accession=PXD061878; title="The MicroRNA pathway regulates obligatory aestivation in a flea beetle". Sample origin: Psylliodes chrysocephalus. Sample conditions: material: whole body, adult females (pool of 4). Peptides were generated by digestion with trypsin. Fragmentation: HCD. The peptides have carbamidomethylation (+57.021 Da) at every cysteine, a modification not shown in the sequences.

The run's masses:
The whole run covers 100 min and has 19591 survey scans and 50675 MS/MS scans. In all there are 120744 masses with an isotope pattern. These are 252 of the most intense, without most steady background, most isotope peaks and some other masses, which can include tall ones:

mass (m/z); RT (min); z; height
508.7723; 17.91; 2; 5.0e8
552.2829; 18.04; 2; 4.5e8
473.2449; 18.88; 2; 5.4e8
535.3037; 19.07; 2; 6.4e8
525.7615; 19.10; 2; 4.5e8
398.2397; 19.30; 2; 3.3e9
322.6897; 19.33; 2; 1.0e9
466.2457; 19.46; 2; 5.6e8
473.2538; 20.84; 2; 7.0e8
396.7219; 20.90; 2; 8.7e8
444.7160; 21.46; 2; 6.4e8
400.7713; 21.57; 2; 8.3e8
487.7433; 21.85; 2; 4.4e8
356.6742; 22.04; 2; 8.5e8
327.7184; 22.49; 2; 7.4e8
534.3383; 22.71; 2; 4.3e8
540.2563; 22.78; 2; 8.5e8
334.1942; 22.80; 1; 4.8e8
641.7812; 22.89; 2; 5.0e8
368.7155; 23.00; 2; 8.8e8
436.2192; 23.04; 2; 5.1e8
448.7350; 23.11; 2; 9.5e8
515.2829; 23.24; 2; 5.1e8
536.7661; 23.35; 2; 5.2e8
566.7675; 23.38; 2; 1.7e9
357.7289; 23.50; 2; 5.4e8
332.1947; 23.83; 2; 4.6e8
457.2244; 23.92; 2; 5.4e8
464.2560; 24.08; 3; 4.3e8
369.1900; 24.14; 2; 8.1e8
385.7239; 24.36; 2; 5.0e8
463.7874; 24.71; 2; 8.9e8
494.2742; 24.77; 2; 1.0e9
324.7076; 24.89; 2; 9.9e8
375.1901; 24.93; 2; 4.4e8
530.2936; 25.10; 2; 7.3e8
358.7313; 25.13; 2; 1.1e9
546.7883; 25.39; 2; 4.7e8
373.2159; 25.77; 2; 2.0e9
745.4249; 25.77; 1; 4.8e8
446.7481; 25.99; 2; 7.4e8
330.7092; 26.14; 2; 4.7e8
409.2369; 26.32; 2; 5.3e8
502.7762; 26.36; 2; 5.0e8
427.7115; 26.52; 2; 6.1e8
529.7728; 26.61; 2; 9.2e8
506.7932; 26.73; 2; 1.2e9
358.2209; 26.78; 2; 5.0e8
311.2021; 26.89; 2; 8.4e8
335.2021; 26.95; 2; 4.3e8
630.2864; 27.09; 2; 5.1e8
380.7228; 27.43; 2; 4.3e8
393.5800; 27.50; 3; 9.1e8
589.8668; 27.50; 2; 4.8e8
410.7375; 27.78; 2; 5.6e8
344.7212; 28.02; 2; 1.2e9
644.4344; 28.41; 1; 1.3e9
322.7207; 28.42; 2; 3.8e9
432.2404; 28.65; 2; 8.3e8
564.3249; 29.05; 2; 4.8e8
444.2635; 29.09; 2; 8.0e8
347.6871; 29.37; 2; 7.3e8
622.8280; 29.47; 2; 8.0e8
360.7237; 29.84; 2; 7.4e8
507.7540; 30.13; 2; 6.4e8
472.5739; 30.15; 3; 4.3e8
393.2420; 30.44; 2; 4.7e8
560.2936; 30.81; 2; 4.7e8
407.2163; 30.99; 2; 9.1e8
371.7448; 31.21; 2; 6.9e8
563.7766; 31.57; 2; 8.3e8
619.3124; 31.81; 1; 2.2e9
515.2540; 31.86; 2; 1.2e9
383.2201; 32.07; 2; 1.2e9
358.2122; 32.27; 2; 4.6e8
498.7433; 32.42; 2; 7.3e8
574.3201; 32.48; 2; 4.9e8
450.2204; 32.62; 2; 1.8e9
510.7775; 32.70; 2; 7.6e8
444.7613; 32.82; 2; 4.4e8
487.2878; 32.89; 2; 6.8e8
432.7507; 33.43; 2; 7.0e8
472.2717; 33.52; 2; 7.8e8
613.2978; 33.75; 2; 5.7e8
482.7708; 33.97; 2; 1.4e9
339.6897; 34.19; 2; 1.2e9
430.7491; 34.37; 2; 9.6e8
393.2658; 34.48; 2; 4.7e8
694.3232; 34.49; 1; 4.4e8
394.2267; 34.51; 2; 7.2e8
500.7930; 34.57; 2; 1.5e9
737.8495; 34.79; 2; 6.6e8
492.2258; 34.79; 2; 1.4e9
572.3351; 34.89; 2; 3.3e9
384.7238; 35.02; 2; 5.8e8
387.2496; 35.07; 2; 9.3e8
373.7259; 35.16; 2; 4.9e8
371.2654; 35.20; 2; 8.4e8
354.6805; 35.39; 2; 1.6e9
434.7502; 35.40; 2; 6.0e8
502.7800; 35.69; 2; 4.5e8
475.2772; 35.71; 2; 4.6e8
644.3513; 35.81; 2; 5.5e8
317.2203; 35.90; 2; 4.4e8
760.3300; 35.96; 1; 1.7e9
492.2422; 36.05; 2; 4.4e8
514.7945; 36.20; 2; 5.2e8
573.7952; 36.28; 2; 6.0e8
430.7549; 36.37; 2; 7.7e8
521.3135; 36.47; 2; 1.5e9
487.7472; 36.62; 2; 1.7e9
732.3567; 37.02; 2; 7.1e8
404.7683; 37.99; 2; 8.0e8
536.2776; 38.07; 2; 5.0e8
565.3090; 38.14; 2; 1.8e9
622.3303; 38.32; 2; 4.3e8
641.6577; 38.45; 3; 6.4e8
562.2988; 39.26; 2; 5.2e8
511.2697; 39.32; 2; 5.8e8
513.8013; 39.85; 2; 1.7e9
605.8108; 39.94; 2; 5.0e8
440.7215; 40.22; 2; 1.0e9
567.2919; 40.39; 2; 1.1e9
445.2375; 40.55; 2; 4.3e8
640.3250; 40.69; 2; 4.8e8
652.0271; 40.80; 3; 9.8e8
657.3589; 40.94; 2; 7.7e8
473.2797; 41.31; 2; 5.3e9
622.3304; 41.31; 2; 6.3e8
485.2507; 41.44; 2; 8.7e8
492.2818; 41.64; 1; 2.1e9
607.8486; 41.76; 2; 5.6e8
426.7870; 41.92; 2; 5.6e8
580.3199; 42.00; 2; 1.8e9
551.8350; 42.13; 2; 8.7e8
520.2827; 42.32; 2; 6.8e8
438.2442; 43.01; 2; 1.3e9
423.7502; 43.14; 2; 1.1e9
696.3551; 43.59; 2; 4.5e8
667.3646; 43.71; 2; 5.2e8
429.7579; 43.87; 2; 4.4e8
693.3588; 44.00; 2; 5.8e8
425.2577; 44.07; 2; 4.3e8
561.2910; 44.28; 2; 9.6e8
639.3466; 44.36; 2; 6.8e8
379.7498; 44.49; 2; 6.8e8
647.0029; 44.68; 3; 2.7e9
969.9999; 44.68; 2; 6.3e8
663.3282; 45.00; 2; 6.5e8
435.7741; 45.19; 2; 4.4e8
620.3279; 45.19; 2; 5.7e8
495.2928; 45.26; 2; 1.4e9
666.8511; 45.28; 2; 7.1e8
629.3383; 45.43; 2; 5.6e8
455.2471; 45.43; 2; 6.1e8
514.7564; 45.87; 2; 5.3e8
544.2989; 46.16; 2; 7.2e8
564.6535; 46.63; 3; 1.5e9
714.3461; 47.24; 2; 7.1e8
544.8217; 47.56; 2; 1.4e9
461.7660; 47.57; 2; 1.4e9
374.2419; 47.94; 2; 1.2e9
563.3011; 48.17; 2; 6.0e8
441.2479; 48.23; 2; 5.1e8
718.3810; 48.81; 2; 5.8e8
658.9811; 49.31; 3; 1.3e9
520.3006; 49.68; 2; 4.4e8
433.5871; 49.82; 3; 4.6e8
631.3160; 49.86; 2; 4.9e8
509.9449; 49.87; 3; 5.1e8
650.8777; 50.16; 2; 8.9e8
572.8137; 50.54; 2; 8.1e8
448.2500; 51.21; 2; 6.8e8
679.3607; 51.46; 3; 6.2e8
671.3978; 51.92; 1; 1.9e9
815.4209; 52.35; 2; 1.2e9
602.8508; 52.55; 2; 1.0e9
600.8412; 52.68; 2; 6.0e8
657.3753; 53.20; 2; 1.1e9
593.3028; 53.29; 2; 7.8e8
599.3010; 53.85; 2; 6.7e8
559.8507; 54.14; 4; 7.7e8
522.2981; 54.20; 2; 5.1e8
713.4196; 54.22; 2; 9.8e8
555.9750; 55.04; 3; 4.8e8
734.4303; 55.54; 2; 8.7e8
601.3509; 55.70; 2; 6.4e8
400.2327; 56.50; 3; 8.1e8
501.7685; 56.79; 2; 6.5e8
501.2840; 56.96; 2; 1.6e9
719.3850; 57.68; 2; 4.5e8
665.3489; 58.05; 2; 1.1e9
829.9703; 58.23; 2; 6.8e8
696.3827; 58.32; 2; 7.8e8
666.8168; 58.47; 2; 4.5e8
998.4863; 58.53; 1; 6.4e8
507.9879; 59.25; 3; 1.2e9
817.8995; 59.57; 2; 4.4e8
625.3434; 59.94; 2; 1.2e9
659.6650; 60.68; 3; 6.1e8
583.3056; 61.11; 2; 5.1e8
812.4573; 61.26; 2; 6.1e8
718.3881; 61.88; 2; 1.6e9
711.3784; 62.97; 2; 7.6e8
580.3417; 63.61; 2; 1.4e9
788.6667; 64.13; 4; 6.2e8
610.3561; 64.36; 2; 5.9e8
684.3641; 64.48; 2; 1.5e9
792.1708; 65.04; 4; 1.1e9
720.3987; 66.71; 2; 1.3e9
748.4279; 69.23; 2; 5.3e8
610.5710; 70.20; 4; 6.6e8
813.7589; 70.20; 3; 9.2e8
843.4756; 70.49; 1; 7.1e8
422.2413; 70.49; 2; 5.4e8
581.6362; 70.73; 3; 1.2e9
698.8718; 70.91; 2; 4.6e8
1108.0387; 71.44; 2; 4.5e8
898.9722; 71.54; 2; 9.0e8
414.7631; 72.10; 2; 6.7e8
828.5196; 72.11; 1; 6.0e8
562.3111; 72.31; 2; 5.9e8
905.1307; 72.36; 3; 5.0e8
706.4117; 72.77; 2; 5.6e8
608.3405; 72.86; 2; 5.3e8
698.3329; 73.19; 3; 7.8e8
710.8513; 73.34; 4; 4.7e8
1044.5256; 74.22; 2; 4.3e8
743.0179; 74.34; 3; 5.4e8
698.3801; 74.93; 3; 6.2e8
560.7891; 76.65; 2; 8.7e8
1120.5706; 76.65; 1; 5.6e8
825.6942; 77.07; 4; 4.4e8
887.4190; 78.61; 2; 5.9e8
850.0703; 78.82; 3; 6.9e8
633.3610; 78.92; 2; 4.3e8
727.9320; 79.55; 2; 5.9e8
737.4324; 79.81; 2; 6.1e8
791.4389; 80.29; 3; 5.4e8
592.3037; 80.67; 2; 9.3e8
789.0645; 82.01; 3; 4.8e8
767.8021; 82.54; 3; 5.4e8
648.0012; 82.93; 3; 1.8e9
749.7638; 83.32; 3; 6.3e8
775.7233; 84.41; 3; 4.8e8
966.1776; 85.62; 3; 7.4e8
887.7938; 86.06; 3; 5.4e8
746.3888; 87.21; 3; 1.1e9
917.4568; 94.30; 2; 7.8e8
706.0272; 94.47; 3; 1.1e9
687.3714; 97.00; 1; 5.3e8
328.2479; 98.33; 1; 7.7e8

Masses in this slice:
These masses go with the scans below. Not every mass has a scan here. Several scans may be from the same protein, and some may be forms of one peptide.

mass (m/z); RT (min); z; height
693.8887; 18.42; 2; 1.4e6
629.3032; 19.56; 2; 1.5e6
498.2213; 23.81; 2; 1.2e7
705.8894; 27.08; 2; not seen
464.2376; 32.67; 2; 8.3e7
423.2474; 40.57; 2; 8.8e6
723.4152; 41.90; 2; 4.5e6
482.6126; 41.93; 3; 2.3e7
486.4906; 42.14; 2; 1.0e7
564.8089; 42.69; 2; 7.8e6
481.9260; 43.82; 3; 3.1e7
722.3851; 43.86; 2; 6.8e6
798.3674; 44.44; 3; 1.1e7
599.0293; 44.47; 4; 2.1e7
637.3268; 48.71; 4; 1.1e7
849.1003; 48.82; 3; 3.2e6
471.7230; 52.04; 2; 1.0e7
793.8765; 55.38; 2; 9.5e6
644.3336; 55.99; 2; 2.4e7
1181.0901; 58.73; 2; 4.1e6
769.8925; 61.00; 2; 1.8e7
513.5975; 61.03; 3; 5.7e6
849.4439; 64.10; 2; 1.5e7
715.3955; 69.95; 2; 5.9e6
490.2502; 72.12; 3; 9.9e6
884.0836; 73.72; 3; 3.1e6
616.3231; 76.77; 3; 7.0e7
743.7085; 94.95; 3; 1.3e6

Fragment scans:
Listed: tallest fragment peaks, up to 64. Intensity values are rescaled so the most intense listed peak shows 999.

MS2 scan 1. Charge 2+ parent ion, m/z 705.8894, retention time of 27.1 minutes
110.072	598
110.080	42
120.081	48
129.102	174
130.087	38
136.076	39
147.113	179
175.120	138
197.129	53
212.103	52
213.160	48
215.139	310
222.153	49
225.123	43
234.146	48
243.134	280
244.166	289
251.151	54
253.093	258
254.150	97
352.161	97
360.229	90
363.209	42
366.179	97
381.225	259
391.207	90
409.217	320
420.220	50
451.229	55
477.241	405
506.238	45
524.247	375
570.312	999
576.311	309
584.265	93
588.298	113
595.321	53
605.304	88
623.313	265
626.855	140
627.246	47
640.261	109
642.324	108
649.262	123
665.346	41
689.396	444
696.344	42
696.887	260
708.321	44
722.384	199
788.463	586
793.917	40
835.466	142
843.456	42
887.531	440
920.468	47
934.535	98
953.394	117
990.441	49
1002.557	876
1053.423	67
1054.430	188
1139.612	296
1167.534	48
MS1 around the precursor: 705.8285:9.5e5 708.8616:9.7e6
Likeliest peptide: GTIHDVVLVGGSTR
Probability: 99%
Other possibilities: none
Protein: Heat shock protein 70 (PSYICH_LOCUS4921, A0A9P0GBN2)
Peak identities: 110.072: imm. H, 175.120: y1, 197.129: int TI-H2O, 213.160: int VL, 215.139: int TI, 244.166: a3, 251.151: int IH, 253.093: int HD, 254.150: b3-H2O, 352.161: int HDV, 366.179: int IHD, 381.225: a4, 391.207: b4-H2O, 409.217: b4, 420.220: y4, 451.229: int HDVV, 477.241: y5, 506.238: b5-H2O, 524.247: b5, 570.312: y11++, 576.311: y6, 595.321: a6, 605.304: b6-H2O, 623.313: b6, 626.855: y12++, 689.396: y7, 696.887: precursor-H2O++, 722.384: b7, 788.463: y8, 835.466: b8, 887.531: y9, 934.535: b9, 1002.557: y10, 1139.612: y11

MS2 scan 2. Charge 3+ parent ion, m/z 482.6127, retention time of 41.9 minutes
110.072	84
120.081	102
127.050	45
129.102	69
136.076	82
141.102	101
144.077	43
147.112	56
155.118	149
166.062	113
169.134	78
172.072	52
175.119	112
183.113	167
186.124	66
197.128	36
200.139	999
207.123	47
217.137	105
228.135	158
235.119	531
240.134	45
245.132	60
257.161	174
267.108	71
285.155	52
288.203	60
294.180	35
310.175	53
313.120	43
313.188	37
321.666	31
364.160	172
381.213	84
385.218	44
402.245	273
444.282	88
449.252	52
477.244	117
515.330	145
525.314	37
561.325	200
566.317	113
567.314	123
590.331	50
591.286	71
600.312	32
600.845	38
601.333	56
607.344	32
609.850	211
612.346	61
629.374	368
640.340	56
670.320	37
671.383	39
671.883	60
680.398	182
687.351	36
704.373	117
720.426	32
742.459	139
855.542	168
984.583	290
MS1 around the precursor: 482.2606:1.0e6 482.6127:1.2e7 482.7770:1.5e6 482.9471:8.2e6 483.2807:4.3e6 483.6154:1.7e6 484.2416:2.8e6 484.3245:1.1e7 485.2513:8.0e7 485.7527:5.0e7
Likeliest peptide: NIPHEIININLR
Probability: 99%
Other possibilities: none
Protein: Uncharacterized protein (PSYICH_LOCUS5201, A0A9P0CTB8)
Peak identities: 110.072: imm. H, 175.119: y1, 200.139: a2, 207.123: int PH-CO, 228.135: b2, 235.119: int PH, 267.108: int HE, 288.203: y2, 364.160: int PHE, 385.218: y3-NH3, 402.245: y3, 477.244: int IPHE, 515.330: y4, 561.325: y9++, 590.331: int PHEII, 591.286: b5, 600.845: y10-H2O++, 601.333: y10-NH3++, 609.850: y10++, 612.346: y5-NH3, 629.374: y5, 687.351: b6-NH3, 704.373: b6, 742.459: y6, 855.542: y7, 984.583: y8

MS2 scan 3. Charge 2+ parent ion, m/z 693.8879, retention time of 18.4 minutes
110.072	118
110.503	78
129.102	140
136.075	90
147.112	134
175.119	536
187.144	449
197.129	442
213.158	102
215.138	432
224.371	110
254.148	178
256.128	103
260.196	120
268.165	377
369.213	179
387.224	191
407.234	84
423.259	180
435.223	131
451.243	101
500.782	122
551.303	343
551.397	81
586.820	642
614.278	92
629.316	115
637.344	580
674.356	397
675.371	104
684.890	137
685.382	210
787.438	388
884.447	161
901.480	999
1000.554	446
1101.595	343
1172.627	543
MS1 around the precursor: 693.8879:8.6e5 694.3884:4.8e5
Likeliest peptide: ITATVNIQENKR
Probability: 99%
Other possibilities: none
Protein: mitogen-activated protein kinase kinase (PSYICH_LOCUS13696, A0A9P0GH98)
Peak identities: 175.119: y1, 187.144: a2, 197.129: b2-H2O, 215.138: b2, 268.165: b3-H2O, 369.213: b4-H2O, 387.224: b4, 451.243: y7++, 500.782: y8++, 551.303: y9++, 586.820: y10++, 637.344: y11++, 674.356: y5, 684.890: precursor-H2O++, 685.382: precursor-NH3++, 787.438: y6, 884.447: y7-NH3, 901.480: y7, 1000.554: y8, 1101.595: y9, 1172.627: y10

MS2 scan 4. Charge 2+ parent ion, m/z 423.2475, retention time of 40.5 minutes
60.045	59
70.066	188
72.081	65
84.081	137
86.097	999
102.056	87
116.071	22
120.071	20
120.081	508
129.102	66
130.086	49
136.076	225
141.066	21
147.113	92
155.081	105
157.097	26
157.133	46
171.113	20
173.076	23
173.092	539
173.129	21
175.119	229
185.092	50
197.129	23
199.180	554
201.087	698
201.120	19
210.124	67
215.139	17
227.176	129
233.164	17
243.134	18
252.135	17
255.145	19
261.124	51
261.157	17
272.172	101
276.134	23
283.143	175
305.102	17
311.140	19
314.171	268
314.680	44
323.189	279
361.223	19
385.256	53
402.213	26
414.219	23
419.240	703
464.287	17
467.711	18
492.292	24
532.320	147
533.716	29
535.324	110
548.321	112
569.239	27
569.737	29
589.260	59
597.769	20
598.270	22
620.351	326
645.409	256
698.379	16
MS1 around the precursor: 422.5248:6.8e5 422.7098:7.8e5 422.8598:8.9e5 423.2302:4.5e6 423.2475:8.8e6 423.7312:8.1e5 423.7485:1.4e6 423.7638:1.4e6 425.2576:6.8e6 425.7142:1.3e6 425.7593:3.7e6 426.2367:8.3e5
Likeliest peptide: AELIPFR
Probability: 80%
Other possibilities: none
Protein: Phosphatidylinositol-3-phosphatase SAC1 (PSYICH_LOCUS11189, A0A9P0CW51), if the peptide is right
Peak identities: 70.066: imm. P, 86.097: imm. L/I, 102.056: imm. E, 120.081: imm. F, 173.092: a2, 175.119: y1, 199.180: int LI-CO, 201.087: b2, 215.139: int EL-CO, 227.176: int LI, 243.134: int EL, 314.171: b3, 402.213: y3-NH3, 419.240: y3, 532.320: y4, 645.409: y5

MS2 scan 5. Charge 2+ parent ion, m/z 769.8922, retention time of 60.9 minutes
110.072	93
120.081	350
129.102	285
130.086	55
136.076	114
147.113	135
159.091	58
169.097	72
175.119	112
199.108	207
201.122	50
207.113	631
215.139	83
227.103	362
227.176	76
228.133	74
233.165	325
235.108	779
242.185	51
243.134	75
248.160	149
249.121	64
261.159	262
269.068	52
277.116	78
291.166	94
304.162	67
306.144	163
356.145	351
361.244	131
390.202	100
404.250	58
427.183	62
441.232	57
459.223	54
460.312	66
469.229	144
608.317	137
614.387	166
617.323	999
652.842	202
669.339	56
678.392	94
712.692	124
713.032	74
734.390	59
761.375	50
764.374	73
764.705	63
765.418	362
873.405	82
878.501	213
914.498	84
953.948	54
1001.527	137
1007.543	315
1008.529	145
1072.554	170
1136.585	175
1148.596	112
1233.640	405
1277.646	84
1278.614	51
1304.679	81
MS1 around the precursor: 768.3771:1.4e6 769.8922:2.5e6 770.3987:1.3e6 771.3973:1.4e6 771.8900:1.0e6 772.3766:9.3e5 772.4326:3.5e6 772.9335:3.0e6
Likeliest peptide: SFAPEEISSMVLTK
Probability: 99%
Other possibilities: none
Protein: Heat shock protein 70 (PSYICH_LOCUS4921, A0A9P0GBN2)
Peak identities: 120.081: imm. F, 129.102: y1-H2O, 130.086: y1-NH3, 147.113: y1, 169.097: int AP, 199.108: int PE-CO, 201.122: int IS, 207.113: a2, 215.139: int LT, 227.103: int PE, 235.108: b2, 243.134: int EI, 248.160: y2, 306.144: b3, 356.145: int PEE, 361.244: y3, 427.183: int APEE, 460.312: y4, 469.229: int PEEI, 608.317: y11-H2O++, 617.323: y11++, 652.842: y12++, 678.392: y6, 761.375: precursor-NH3++, 765.418: y7, 878.501: y8, 1007.543: y9, 1136.585: y10, 1233.640: y11, 1304.679: y12

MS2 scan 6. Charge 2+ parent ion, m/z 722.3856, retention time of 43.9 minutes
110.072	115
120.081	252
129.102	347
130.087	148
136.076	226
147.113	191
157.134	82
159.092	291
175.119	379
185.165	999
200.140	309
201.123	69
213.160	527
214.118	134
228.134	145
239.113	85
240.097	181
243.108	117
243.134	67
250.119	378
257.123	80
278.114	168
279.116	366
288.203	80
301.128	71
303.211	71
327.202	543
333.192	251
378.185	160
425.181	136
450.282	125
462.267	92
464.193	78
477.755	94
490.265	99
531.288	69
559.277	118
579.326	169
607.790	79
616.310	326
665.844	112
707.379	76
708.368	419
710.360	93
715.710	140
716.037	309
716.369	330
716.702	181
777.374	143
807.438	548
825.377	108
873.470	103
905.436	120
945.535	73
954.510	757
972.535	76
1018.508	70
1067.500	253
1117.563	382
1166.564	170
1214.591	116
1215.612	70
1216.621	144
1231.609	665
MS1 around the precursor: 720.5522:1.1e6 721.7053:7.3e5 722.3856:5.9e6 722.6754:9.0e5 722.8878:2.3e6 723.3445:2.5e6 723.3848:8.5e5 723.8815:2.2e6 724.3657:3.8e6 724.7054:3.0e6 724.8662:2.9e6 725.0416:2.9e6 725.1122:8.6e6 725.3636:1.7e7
Likeliest peptide: LVNYFVEEFKR
Probability: 99%
Other possibilities: none
Protein: Heat shock protein 70 (PSYICH_LOCUS4921, A0A9P0GBN2)
Peak identities: 120.081: imm. F, 136.076: imm. Y, 175.119: y1, 185.165: a2, 213.160: b2, 214.118: int VN, 250.119: int NY-CO, 278.114: int NY, 303.211: y2, 327.202: b3, 425.181: int NYF, 450.282: y3, 477.755: y7++, 490.265: b4, 579.326: y4, 607.790: y9-NH3++, 616.310: y9++, 665.844: y10++, 708.368: y5, 807.438: y6, 954.510: y7, 1117.563: y8, 1214.591: y9-NH3, 1231.609: y9

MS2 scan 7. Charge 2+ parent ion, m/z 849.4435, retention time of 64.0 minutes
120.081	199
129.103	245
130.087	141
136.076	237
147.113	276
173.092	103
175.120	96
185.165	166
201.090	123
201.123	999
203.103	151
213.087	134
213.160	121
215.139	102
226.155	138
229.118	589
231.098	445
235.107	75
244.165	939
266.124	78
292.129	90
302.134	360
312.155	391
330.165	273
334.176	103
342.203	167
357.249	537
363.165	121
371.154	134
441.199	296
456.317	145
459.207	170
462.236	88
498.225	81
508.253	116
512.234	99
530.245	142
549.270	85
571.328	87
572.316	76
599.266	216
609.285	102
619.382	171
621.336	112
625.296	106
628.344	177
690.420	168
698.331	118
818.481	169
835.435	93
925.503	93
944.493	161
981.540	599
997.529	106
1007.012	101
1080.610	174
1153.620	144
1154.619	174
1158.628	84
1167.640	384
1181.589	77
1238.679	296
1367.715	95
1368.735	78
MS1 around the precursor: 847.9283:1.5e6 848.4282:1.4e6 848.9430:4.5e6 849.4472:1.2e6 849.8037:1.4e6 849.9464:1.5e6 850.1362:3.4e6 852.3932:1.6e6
Likeliest peptide: DITEASVYQAYVLPK at M+1
Probability: 99%
Other possibilities: none
Protein: 40S ribosomal protein S26 (PSYICH_LOCUS947, A0A9P0G6F4)
Peak identities: 129.103: y1-H2O, 130.087: y1-NH3, 136.076: imm. Y, 147.113: y1, 185.165: int VL-CO, 201.123: a2, 203.103: int TE-CO, 213.087: int TE-H2O, 213.160: int VL, 215.139: int IT, 226.155: y2-H2O, 229.118: b2, 231.098: int TE, 235.107: int AY, 244.165: y2, 292.129: int YQ, 302.134: int TEA, 312.155: b3-H2O, 330.165: b3, 334.176: int AYV, 357.249: y3, 363.165: int YQA, 441.199: b4-H2O, 456.317: y4, 459.207: b4, 462.236: int VYQA, 512.234: b5-H2O, 530.245: b5, 599.266: b6-H2O, 619.382: y5, 690.420: y6, 698.331: b7-H2O, 818.481: y7, 981.540: y8, 1080.610: y9, 1167.640: y10, 1238.679: y11, 1367.715: y12

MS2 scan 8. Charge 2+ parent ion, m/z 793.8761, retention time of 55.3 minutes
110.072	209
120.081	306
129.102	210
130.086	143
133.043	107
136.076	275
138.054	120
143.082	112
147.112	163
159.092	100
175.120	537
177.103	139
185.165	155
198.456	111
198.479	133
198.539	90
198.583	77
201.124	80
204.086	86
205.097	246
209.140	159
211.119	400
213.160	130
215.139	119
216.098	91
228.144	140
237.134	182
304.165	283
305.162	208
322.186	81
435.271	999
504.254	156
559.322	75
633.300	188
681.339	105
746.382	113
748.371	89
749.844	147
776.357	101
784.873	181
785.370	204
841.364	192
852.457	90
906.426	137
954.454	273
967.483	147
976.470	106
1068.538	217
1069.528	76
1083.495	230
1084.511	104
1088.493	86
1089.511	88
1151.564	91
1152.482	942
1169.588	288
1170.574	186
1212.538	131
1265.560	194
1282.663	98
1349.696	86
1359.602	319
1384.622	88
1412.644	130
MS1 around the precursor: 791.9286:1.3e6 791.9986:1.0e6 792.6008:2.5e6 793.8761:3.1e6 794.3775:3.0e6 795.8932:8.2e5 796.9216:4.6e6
Likeliest peptide: ARFEELCMDLFR
Probability: 99%
Other possibilities: none
Protein: Heat shock protein 70 (PSYICH_LOCUS4921, A0A9P0GBN2)
Peak identities: 120.081: imm. F, 133.043: imm. C(cam), 175.120: y1, 211.119: b2-NH3, 228.144: b2, 305.162: y2-NH3, 322.186: y2, 435.271: y3, 504.254: b4, 633.300: b5, 681.339: y5, 746.382: b6, 749.844: y11-NH3++, 784.873: precursor-H2O++, 785.370: precursor-NH3++, 841.364: y6, 906.426: b7, 954.454: y7, 1083.495: y8, 1152.482: b9, 1212.538: y9, 1265.560: b10, 1359.602: y10, 1412.644: b11

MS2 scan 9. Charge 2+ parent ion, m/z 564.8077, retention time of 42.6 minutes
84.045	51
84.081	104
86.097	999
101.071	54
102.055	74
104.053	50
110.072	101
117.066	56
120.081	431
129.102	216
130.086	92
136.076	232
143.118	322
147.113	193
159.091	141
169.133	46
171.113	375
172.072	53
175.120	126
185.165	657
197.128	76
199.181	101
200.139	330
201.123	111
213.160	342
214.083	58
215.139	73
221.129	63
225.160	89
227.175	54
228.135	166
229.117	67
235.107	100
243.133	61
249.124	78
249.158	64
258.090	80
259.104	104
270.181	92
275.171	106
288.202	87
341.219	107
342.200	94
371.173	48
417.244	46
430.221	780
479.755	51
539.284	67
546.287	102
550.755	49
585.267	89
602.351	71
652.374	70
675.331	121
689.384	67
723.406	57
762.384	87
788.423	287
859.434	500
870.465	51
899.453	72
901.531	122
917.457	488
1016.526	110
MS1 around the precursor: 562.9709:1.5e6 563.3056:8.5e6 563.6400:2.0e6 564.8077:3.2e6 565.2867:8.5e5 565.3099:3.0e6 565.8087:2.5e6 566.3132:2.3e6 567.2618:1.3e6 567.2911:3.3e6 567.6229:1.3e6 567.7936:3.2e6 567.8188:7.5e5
Likeliest peptide: GLVPCLVDGAK
Probability: 99%
Other possibilities: none
Protein: Uncharacterized protein (PSYICH_LOCUS5201, A0A9P0CTB8)
Peak identities: 84.081: imm. K-NH3, 86.097: imm. L/I, 129.102: y1-H2O, 130.086: y1-NH3, 143.118: a2, 147.113: y1, 171.113: b2, 200.139: y2-H2O, 201.123: y2-NH3, 270.181: b3, 275.171: y3, 371.173: int PCL, 430.221: y8++, 479.755: y9++, 585.267: int PCLVD, 602.351: y6, 762.384: y7, 859.434: y8
Probable second peptide in the scan: IVELEEELR/2 at m/z 565.31, with 175.120: y1, 213.160: b2, 288.202: y2, 342.200: b3, 417.244: y3, 546.287: y4, 675.331: y5, 917.457: y7, 1016.526: y8

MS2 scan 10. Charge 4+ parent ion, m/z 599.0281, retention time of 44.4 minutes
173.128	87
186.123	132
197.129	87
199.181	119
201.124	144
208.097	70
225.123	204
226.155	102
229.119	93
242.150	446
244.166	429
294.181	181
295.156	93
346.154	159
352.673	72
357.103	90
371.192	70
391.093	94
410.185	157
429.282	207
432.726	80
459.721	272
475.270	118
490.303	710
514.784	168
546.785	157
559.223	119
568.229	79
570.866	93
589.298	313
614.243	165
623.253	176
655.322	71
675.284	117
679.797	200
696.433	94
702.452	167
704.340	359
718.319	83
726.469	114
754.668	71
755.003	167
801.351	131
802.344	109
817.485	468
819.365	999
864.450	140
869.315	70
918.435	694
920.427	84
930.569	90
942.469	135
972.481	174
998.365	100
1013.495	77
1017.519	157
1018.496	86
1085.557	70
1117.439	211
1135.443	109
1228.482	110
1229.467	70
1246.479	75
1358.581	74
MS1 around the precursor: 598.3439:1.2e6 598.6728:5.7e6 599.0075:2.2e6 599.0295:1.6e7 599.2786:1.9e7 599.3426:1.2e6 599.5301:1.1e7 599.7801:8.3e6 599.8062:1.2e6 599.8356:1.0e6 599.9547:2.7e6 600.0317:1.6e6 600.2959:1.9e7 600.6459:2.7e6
Likeliest peptide: IQEDMTHWSFTVVDDCGKPK
Probability: 99%
Other possibilities: none
Protein: Heat shock protein 70 (PSYICH_LOCUS4921, A0A9P0GBN2)
Peak identities: 173.128: int TV-CO, 186.123: int GK, 201.124: int TV, 225.123: b2-NH3, 226.155: y2-H2O, 242.150: b2, 244.166: y2, 295.156: y5++, 346.154: int CGK, 352.673: y6++, 371.192: b3, 391.093: int DDC, 410.185: y7++, 429.282: y4, 459.721: y8++, 679.797: b11-H2O++, 704.340: y6, 801.351: y7-H2O, 802.344: y7-NH3, 819.365: y7, 918.435: y8, 1358.581: b11-H2O

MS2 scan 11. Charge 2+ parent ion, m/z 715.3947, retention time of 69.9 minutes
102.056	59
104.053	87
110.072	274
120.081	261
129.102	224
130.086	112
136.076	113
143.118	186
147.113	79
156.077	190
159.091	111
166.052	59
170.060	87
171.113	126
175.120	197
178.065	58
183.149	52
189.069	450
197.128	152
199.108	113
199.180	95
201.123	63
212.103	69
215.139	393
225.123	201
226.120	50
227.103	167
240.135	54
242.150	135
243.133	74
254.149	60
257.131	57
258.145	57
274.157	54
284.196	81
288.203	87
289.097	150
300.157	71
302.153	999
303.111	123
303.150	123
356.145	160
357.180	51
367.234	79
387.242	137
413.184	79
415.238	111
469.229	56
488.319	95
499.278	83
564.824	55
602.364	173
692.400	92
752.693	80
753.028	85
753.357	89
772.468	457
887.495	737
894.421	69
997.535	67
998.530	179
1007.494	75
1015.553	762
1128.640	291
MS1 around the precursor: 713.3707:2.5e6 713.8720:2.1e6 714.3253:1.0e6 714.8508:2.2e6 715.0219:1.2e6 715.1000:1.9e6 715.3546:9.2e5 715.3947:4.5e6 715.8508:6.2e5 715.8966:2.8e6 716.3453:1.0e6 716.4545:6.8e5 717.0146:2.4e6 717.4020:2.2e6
Likeliest peptide: MGLLQDGLNSLIR
Probability: 99%
Other possibilities: none
Protein: Phosphatidylinositol-3-phosphatase SAC1 (PSYICH_LOCUS11189, A0A9P0CW51)
Peak identities: 104.053: imm. M, 143.118: int GL-CO, 171.113: int GL, 175.120: y1, 189.069: b2, 201.123: int SL, 242.150: int LQ, 274.157: a3, 284.196: int GLL, 288.203: y2, 302.153: b3, 357.180: int LQD, 387.242: a4, 415.238: b4, 488.319: y4, 499.278: y9-H2O++, 564.824: y10++, 602.364: y5, 772.468: y7, 887.495: y8, 997.535: y9-H2O, 998.530: y9-NH3, 1015.553: y9, 1128.640: y10

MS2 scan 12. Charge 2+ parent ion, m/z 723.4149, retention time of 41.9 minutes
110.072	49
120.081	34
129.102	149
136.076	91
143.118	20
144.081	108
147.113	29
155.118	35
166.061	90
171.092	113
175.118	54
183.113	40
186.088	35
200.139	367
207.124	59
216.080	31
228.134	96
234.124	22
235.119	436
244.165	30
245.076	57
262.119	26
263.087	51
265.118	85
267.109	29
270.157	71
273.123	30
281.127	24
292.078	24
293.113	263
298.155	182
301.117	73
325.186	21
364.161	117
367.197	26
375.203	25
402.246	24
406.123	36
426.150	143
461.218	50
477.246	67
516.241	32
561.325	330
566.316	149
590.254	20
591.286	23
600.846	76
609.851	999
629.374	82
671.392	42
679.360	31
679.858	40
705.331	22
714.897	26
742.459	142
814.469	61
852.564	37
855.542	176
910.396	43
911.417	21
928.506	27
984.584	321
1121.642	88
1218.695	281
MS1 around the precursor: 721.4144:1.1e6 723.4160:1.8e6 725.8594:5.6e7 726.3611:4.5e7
Same neutral mass as scan 2, in a different charge state and at about the same time. The peaks in common include that scan's y1, y3, y5, y6, y7, y8, y9++ and y10++.
Likeliest peptide: NIPHEIININLR
Probability: 99%
Other possibilities: none
Protein: Uncharacterized protein (PSYICH_LOCUS5201, A0A9P0CTB8)
Peak identities: 110.072: imm. H, 175.118: y1, 200.139: a2, 207.124: int PH-CO, 228.134: b2, 235.119: int PH, 267.109: int HE, 325.186: b3, 364.161: int PHE, 402.246: y3, 477.246: int IPHE, 561.325: y9++, 591.286: b5, 600.846: y10-H2O++, 609.851: y10++, 629.374: y5, 714.897: precursor-NH3++, 742.459: y6, 855.542: y7, 984.584: y8, 1121.642: y9, 1218.695: y10

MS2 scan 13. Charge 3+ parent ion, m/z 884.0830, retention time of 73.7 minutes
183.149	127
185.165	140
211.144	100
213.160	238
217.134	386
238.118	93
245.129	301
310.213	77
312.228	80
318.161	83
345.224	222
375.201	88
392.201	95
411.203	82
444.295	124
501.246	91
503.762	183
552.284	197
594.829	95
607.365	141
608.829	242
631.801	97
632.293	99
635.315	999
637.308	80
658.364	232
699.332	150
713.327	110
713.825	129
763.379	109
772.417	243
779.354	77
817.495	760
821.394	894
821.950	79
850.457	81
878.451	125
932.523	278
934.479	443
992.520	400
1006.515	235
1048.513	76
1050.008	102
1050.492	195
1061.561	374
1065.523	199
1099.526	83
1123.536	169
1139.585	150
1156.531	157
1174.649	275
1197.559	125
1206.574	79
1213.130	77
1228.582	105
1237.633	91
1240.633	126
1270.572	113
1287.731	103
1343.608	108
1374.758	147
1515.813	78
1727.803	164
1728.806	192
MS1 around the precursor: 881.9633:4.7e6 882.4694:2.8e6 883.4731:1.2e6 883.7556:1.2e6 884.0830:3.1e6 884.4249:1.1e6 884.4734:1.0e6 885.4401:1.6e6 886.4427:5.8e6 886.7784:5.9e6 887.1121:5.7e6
Likeliest peptide: GTPFFGGEKPGMVDYMIWPYAER at M+2
Probability: 99%
Other possibilities: none
Protein: Uncharacterized protein (PSYICH_LOCUS5201, A0A9P0CTB8)
Peak identities: 238.118: b3-H2O, 318.161: y5++, 375.201: y3, 392.201: int PFF, 411.203: y6++, 501.246: b10-NH3++, 635.315: y5, 713.327: y11-NH3++, 713.825: y11-NH3++ M+1, 821.394: y6, 934.479: y7, 1048.513: y8-NH3, 1050.008: y18++, 1065.523: y8, 1123.536: y19++, 1206.574: b12, 1228.582: y9, 1343.608: y10, 1727.803: y14, 1728.806: y14 M+1

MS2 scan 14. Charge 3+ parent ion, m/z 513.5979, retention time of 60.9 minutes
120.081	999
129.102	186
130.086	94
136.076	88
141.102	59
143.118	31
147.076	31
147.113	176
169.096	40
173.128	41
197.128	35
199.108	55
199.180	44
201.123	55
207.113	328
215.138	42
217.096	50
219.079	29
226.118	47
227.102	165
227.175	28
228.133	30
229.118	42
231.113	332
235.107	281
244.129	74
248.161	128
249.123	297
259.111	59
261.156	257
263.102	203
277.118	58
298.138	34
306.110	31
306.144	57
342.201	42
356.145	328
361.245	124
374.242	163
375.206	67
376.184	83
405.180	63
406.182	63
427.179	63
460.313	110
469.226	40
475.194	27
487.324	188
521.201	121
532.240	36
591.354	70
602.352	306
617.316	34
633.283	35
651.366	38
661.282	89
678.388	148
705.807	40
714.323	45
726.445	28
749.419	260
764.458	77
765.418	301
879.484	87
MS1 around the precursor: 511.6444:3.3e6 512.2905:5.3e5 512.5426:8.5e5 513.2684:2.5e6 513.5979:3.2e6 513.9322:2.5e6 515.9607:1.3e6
The same neutral mass as scan 5, in a different charge state and at about the same time. Shared peaks include scan 5's b2, b3, y1, y2, y3, y4, y6 and y7.
Likeliest peptide: SFAPEEISSMVLTK
Probability: 99%
Other possibilities: none
Protein: Heat shock protein 70 (PSYICH_LOCUS4921, A0A9P0GBN2)
Peak identities: 120.081: imm. F, 129.102: y1-H2O, 130.086: y1-NH3, 147.113: y1, 207.113: a2, 217.096: b2-H2O, 235.107: b2, 248.161: y2, 298.138: int APE, 306.110: int SSM, 306.144: b3, 356.145: int PEE, 361.245: y3, 405.180: int SSMV, 427.179: int APEE, 460.313: y4, 469.226: int PEEI, 532.240: b5, 591.354: y5, 661.282: b6, 678.388: y6, 765.418: y7

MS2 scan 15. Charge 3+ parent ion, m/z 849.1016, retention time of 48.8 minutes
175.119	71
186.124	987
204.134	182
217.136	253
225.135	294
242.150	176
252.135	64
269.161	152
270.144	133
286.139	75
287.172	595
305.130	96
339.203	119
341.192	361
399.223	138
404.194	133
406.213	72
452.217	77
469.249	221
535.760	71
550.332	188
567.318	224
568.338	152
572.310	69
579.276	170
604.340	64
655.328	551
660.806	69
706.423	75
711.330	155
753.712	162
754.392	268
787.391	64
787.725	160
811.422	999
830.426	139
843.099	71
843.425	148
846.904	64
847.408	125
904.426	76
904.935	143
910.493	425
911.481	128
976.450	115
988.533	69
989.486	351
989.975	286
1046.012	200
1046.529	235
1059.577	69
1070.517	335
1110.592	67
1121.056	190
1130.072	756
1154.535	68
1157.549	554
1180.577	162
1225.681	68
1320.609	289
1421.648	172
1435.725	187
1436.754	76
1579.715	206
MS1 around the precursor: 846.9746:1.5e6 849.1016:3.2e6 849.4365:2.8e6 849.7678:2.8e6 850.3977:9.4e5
Likeliest peptide: GKTPAIGIDLGTTYSCVGVWQHGK
Probability: 99%
Other possibilities: none
Protein: Heat shock protein 70 (PSYICH_LOCUS4921, A0A9P0GBN2)
Peak identities: 186.124: b2, 204.134: y2, 242.150: int AIG, 269.161: b3-H2O, 270.144: b3-NH3, 286.139: int GID, 287.172: b3, 339.203: int PAIG, 341.192: y3, 399.223: int IGID, 406.213: y7++, 452.217: y4-NH3, 469.249: y4, 535.760: y9++, 550.332: b6-H2O, 568.338: b6, 579.276: y10++, 604.340: b13-H2O++, 655.328: y5, 660.806: y11++, 711.330: y12++, 753.712: y21+++, 754.392: y6, 787.391: y22+++, 787.725: y22+++ M+1, 811.422: y7, 843.099: precursor-H2O+++, 843.425: precursor-NH3+++, 846.904: y15++, 847.408: y15++ M+1, 904.426: y16++, 904.935: y16++ M+1, 910.493: y8, 989.486: y18++, 1046.012: y19++, 1070.517: y9, 1121.056: y21-H2O++, 1130.072: y21++, 1157.549: y10, 1180.577: y22++, 1225.681: b13, 1320.609: y11, 1421.648: y12, 1579.715: y14

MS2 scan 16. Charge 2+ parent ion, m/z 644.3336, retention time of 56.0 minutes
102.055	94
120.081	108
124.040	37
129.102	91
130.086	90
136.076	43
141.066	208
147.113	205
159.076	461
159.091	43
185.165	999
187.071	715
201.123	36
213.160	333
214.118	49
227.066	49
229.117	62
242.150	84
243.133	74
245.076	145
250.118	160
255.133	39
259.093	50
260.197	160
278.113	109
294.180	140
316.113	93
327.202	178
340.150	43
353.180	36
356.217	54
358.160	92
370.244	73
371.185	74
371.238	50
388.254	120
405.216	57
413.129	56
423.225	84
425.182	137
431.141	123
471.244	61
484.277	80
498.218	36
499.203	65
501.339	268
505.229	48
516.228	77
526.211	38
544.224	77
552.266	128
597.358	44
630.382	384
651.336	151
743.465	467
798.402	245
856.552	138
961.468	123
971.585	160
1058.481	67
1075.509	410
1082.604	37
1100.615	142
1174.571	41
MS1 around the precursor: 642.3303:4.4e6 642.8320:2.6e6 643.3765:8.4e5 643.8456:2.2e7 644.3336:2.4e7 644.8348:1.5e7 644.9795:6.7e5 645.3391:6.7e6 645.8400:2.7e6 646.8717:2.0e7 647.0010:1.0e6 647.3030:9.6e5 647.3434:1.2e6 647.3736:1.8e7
Compared with scan 6, this peptide measures about 156.10 Da lighter. Shared peaks include that scan's b2 and b3. Moved by the same mass: scan 6's y2 to 147.113 (y1 here), y3 to 294.180 (y2 here), y4 to 423.225 (y3 here), y5 to 552.266 (y4 here), y6 to 651.336 (y5 here).
Likeliest peptide: LVNYFVEEFK
Probability: 99%
Other possibilities: none
Protein: Heat shock protein 70 (PSYICH_LOCUS4921, A0A9P0GBN2)
Peak identities: 102.055: imm. E, 120.081: imm. F, 129.102: y1-H2O, 130.086: y1-NH3, 136.076: imm. Y, 147.113: y1, 185.165: a2, 213.160: b2, 294.180: y2, 327.202: b3, 340.150: int VEE-H2O, 358.160: int VEE, 405.216: y3-H2O, 423.225: y3, 425.182: int NYF, 505.229: int FVEE, 552.266: y4, 651.336: y5, 798.402: y6, 961.468: y7, 1058.481: y8-NH3, 1075.509: y8, 1174.571: y9
Probable second peptide in the scan: GEEDLLELQIK/2 at m/z 643.85, with 187.071: b2, 260.197: y2, 316.113: b3, 388.254: y3, 431.141: b4, 501.339: y4, 544.224: b5, 630.382: y5, 743.465: y6, 856.552: y7, 1100.615: y9

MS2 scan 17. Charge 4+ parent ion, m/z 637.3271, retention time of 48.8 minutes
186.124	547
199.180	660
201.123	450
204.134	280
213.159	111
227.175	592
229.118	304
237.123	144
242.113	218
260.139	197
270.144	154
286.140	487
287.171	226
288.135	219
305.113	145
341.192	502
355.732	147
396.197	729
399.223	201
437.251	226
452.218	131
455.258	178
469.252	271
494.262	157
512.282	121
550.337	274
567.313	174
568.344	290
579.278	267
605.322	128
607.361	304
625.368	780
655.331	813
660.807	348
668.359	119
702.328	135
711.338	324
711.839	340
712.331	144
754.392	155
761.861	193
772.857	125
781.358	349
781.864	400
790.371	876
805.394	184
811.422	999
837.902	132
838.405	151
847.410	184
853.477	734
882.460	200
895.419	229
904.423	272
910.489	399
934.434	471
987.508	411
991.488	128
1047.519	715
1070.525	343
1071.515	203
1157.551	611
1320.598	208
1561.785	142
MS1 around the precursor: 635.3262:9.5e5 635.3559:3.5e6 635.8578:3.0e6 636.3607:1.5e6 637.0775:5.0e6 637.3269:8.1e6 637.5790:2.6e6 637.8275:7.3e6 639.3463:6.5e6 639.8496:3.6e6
Likeliest peptide: GKTPAIGIDLGTTYSCVGVWQHGK at M+1
Probability: 99%
Other possibilities: none
Protein: Heat shock protein 70 (PSYICH_LOCUS4921, A0A9P0GBN2)
Peak identities: 186.124: b2, 201.123: int ID-CO, 204.134: y2, 229.118: int ID, 270.144: b3-NH3, 286.140: int GID, 287.171: b3, 341.192: y3, 399.223: int IGID, 437.251: b5-H2O, 455.258: b5, 469.252: y4, 550.337: b6-H2O, 567.313: int PAIGID, 568.344: b6, 579.278: y10++, 607.361: b7-H2O, 625.368: b7, 655.331: y5, 660.807: y11++, 702.328: y12-H2O++, 711.338: y12++, 711.839: y12++ M+1, 754.392: y6, 761.861: y13++, 781.358: y14-H2O++, 781.864: y14-NH3++, 790.371: y14++, 811.422: y7, 837.902: y15-H2O++, 838.405: y15-NH3++, 853.477: b9, 895.419: y16-H2O++, 904.423: y16++, 910.489: y8, 1070.525: y9, 1157.551: y10, 1320.598: y11

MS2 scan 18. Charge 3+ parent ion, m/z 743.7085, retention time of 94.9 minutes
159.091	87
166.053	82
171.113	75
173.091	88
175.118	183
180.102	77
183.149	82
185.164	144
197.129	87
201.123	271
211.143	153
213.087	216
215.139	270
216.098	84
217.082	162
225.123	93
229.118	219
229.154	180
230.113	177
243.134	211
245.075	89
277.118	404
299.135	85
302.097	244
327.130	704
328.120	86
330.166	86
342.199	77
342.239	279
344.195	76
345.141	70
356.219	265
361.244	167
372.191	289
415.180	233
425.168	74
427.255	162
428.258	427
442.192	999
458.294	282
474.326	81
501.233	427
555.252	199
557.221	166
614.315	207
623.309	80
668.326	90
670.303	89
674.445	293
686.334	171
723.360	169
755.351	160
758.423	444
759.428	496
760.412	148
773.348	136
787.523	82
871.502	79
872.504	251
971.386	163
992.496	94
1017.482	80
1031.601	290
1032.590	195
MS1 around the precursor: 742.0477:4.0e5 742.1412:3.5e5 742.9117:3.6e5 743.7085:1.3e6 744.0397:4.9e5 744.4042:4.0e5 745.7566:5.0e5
Likeliest peptide: EINTDISPFVSEILDIPDNP at M+1
Probability: 90%
Other possibilities: none
Protein: mitogen-activated protein kinase kinase (PSYICH_LOCUS13696, A0A9P0GH98)
Peak identities: 213.087: y2-NH3, 215.139: a2, 225.123: b2-H2O, 230.113: y2, 243.134: b2, 327.130: y3-H2O, 330.166: int TDI, 342.199: int ILD, 344.195: int PFV, 345.141: y3, 356.219: int EIL, 425.168: y4-NH3, 442.192: y4, 668.326: b6-H2O, 670.303: y6, 686.334: b6, 755.351: b7-H2O, 1017.482: b9

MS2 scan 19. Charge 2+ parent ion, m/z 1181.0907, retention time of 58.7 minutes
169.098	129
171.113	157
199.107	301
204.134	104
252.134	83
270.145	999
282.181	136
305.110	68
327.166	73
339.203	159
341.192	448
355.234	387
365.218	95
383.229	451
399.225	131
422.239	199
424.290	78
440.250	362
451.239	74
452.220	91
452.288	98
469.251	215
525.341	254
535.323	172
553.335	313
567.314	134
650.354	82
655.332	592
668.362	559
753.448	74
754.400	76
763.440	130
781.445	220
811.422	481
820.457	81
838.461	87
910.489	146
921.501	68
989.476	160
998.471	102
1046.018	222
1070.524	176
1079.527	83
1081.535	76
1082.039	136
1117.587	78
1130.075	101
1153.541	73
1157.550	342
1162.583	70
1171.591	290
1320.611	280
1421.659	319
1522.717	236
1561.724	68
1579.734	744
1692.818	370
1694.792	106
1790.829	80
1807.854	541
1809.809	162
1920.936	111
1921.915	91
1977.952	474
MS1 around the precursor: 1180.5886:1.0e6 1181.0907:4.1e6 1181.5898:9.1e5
Likeliest peptide: TPAIGIDLGTTYSCVGVWQHGK at M+1
Probability: 99%
Other possibilities: none
Protein: Heat shock protein 70 (PSYICH_LOCUS4921, A0A9P0GBN2)
Peak identities: 169.098: int PA, 171.113: a2, 199.107: b2, 204.134: y2, 252.134: b3-H2O, 270.145: b3, 282.181: int PAI, 339.203: int PAIG, 341.192: y3, 355.234: a4, 365.218: b4-H2O, 383.229: b4, 399.225: int IGID, 422.239: b5-H2O, 440.250: b5, 451.239: y4-H2O, 452.220: y4-NH3, 452.288: int PAIGI, 469.251: y4, 525.341: a6, 535.323: b6-H2O, 553.335: b6, 567.314: int PAIGID, 650.354: b7-H2O, 655.332: y5, 668.362: b7, 753.448: a8, 754.400: y6, 763.440: b8-H2O, 781.445: b8, 811.422: y7, 820.457: b9-H2O, 838.461: b9, 910.489: y8, 921.501: b10-H2O, 989.476: y18++, 1046.018: y19++, 1070.524: y9, 1081.535: y20++, 1082.039: y20++ M+1, 1130.075: y21++, 1157.550: y10, 1171.591: precursor-H2O++, 1320.611: y11, 1421.659: y12, 1522.717: y13, 1561.724: y14-H2O, 1579.734: y14, 1692.818: y15, 1790.829: y16-NH3, 1807.854: y16, 1920.936: y17, 1977.952: y18

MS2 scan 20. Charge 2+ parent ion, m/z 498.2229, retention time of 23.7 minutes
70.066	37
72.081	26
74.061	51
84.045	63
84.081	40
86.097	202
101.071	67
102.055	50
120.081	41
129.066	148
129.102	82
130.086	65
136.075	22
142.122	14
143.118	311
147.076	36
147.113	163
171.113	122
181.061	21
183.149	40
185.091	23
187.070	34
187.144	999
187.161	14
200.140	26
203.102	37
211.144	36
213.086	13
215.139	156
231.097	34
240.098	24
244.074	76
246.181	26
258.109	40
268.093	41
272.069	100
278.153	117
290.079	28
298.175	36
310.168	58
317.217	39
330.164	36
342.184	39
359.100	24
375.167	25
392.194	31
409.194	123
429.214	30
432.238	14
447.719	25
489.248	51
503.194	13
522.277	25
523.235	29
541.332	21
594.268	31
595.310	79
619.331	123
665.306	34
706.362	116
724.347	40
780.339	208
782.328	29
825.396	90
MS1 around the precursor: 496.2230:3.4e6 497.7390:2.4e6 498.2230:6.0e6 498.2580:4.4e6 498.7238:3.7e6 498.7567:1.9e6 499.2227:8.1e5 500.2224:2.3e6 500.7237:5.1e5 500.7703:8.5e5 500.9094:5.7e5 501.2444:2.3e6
Likeliest peptide: ECSPIMMK
Probability: 99%
Other possibilities: none
Protein: Heat shock protein 70 (PSYICH_LOCUS4921, A0A9P0GBN2)
Peak identities: 70.066: imm. P, 84.045: imm. E-H2O, 84.081: imm. K-NH3, 86.097: imm. L/I, 102.055: a1, 129.102: y1-H2O, 130.086: y1-NH3, 147.113: y1, 272.069: b2-H2O, 278.153: y2, 290.079: b2, 298.175: int SPI, 310.168: y5++, 342.184: int PIM, 359.100: b3-H2O, 409.194: y3, 429.214: int SPIM, 522.277: y4, 619.331: y5, 706.362: y6

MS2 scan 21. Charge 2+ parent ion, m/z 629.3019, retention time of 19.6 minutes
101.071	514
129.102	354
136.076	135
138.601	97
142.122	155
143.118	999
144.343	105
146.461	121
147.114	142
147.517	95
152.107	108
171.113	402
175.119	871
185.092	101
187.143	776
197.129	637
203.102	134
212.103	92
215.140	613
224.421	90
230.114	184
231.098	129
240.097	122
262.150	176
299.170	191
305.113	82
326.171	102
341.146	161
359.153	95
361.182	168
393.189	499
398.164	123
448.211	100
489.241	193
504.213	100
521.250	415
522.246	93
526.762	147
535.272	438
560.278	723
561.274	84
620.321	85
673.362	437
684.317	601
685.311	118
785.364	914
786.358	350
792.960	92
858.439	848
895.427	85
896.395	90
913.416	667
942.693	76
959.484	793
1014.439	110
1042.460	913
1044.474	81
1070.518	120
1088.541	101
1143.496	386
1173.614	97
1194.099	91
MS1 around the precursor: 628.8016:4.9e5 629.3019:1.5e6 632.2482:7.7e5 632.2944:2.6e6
Likeliest peptide: not identified

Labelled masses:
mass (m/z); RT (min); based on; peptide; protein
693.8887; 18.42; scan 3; ITATVNIQENKR; mitogen-activated protein kinase kinase (A0A9P0GH98)
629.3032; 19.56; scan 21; unassigned; -
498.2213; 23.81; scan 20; ECSPIMMK; Heat shock protein 70 (A0A9P0GBN2)
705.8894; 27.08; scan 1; GTIHDVVLVGGSTR; Heat shock protein 70 (A0A9P0GBN2)
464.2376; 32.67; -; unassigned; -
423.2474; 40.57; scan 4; AELIPFR (uncertain); Phosphatidylinositol-3-phosphatase SAC1 (A0A9P0CW51), if the peptide is right
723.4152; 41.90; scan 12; NIPHEIININLR; Uncharacterized protein (A0A9P0CTB8)
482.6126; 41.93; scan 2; NIPHEIININLR; Uncharacterized protein (A0A9P0CTB8)
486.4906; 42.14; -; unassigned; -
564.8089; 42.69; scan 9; GLVPCLVDGAK; Uncharacterized protein (A0A9P0CTB8)
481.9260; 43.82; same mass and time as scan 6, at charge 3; LVNYFVEEFKR; Heat shock protein 70 (A0A9P0GBN2)
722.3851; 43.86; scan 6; LVNYFVEEFKR; Heat shock protein 70 (A0A9P0GBN2)
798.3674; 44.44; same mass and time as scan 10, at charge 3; IQEDMTHWSFTVVDDCGKPK; Heat shock protein 70 (A0A9P0GBN2)
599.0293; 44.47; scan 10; IQEDMTHWSFTVVDDCGKPK; Heat shock protein 70 (A0A9P0GBN2)
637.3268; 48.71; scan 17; GKTPAIGIDLGTTYSCVGVWQHGK at M+1; Heat shock protein 70 (A0A9P0GBN2)
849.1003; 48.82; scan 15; GKTPAIGIDLGTTYSCVGVWQHGK; Heat shock protein 70 (A0A9P0GBN2)
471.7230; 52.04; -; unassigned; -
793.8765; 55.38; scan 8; ARFEELCMDLFR; Heat shock protein 70 (A0A9P0GBN2)
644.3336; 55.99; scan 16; LVNYFVEEFK; Heat shock protein 70 (A0A9P0GBN2)
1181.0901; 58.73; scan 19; TPAIGIDLGTTYSCVGVWQHGK at M+1; Heat shock protein 70 (A0A9P0GBN2)
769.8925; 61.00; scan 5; SFAPEEISSMVLTK; Heat shock protein 70 (A0A9P0GBN2)
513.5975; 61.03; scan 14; SFAPEEISSMVLTK; Heat shock protein 70 (A0A9P0GBN2)
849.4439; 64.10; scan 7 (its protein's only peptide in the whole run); DITEASVYQAYVLPK at M+1; 40S ribosomal protein S26 (A0A9P0G6F4) (rests on one peptide)
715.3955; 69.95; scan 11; MGLLQDGLNSLIR; Phosphatidylinositol-3-phosphatase SAC1 (A0A9P0CW51)
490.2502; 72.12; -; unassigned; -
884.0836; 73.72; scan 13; GTPFFGGEKPGMVDYMIWPYAER at M+2; Uncharacterized protein (A0A9P0CTB8)
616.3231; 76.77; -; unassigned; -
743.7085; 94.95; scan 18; EINTDISPFVSEILDIPDNP at M+1; mitogen-activated protein kinase kinase (A0A9P0GH98)

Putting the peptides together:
- Scans 1, 5, 6, 8, 10, 14, 15, 16, 17, 19 and 20: 9 peptides of Heat shock protein 70 (PSYICH_LOCUS4921, A0A9P0GBN2). These scans cover residues 2-25, 83-102, 113-126, 238-248, 301-312, 330-343 and 602-609 of its 633 residues.
- Scans 2, 9, 12 and 13: 3 peptides of Uncharacterized protein (PSYICH_LOCUS5201, A0A9P0CTB8). These scans cover residues 67-78, 91-101 and 182-204 of its 268 residues.
- Scans 3 and 18: 2 peptides of mitogen-activated protein kinase kinase (PSYICH_LOCUS13696, A0A9P0GH98). These scans cover residues 77-88 and 312-331 of its 331 residues.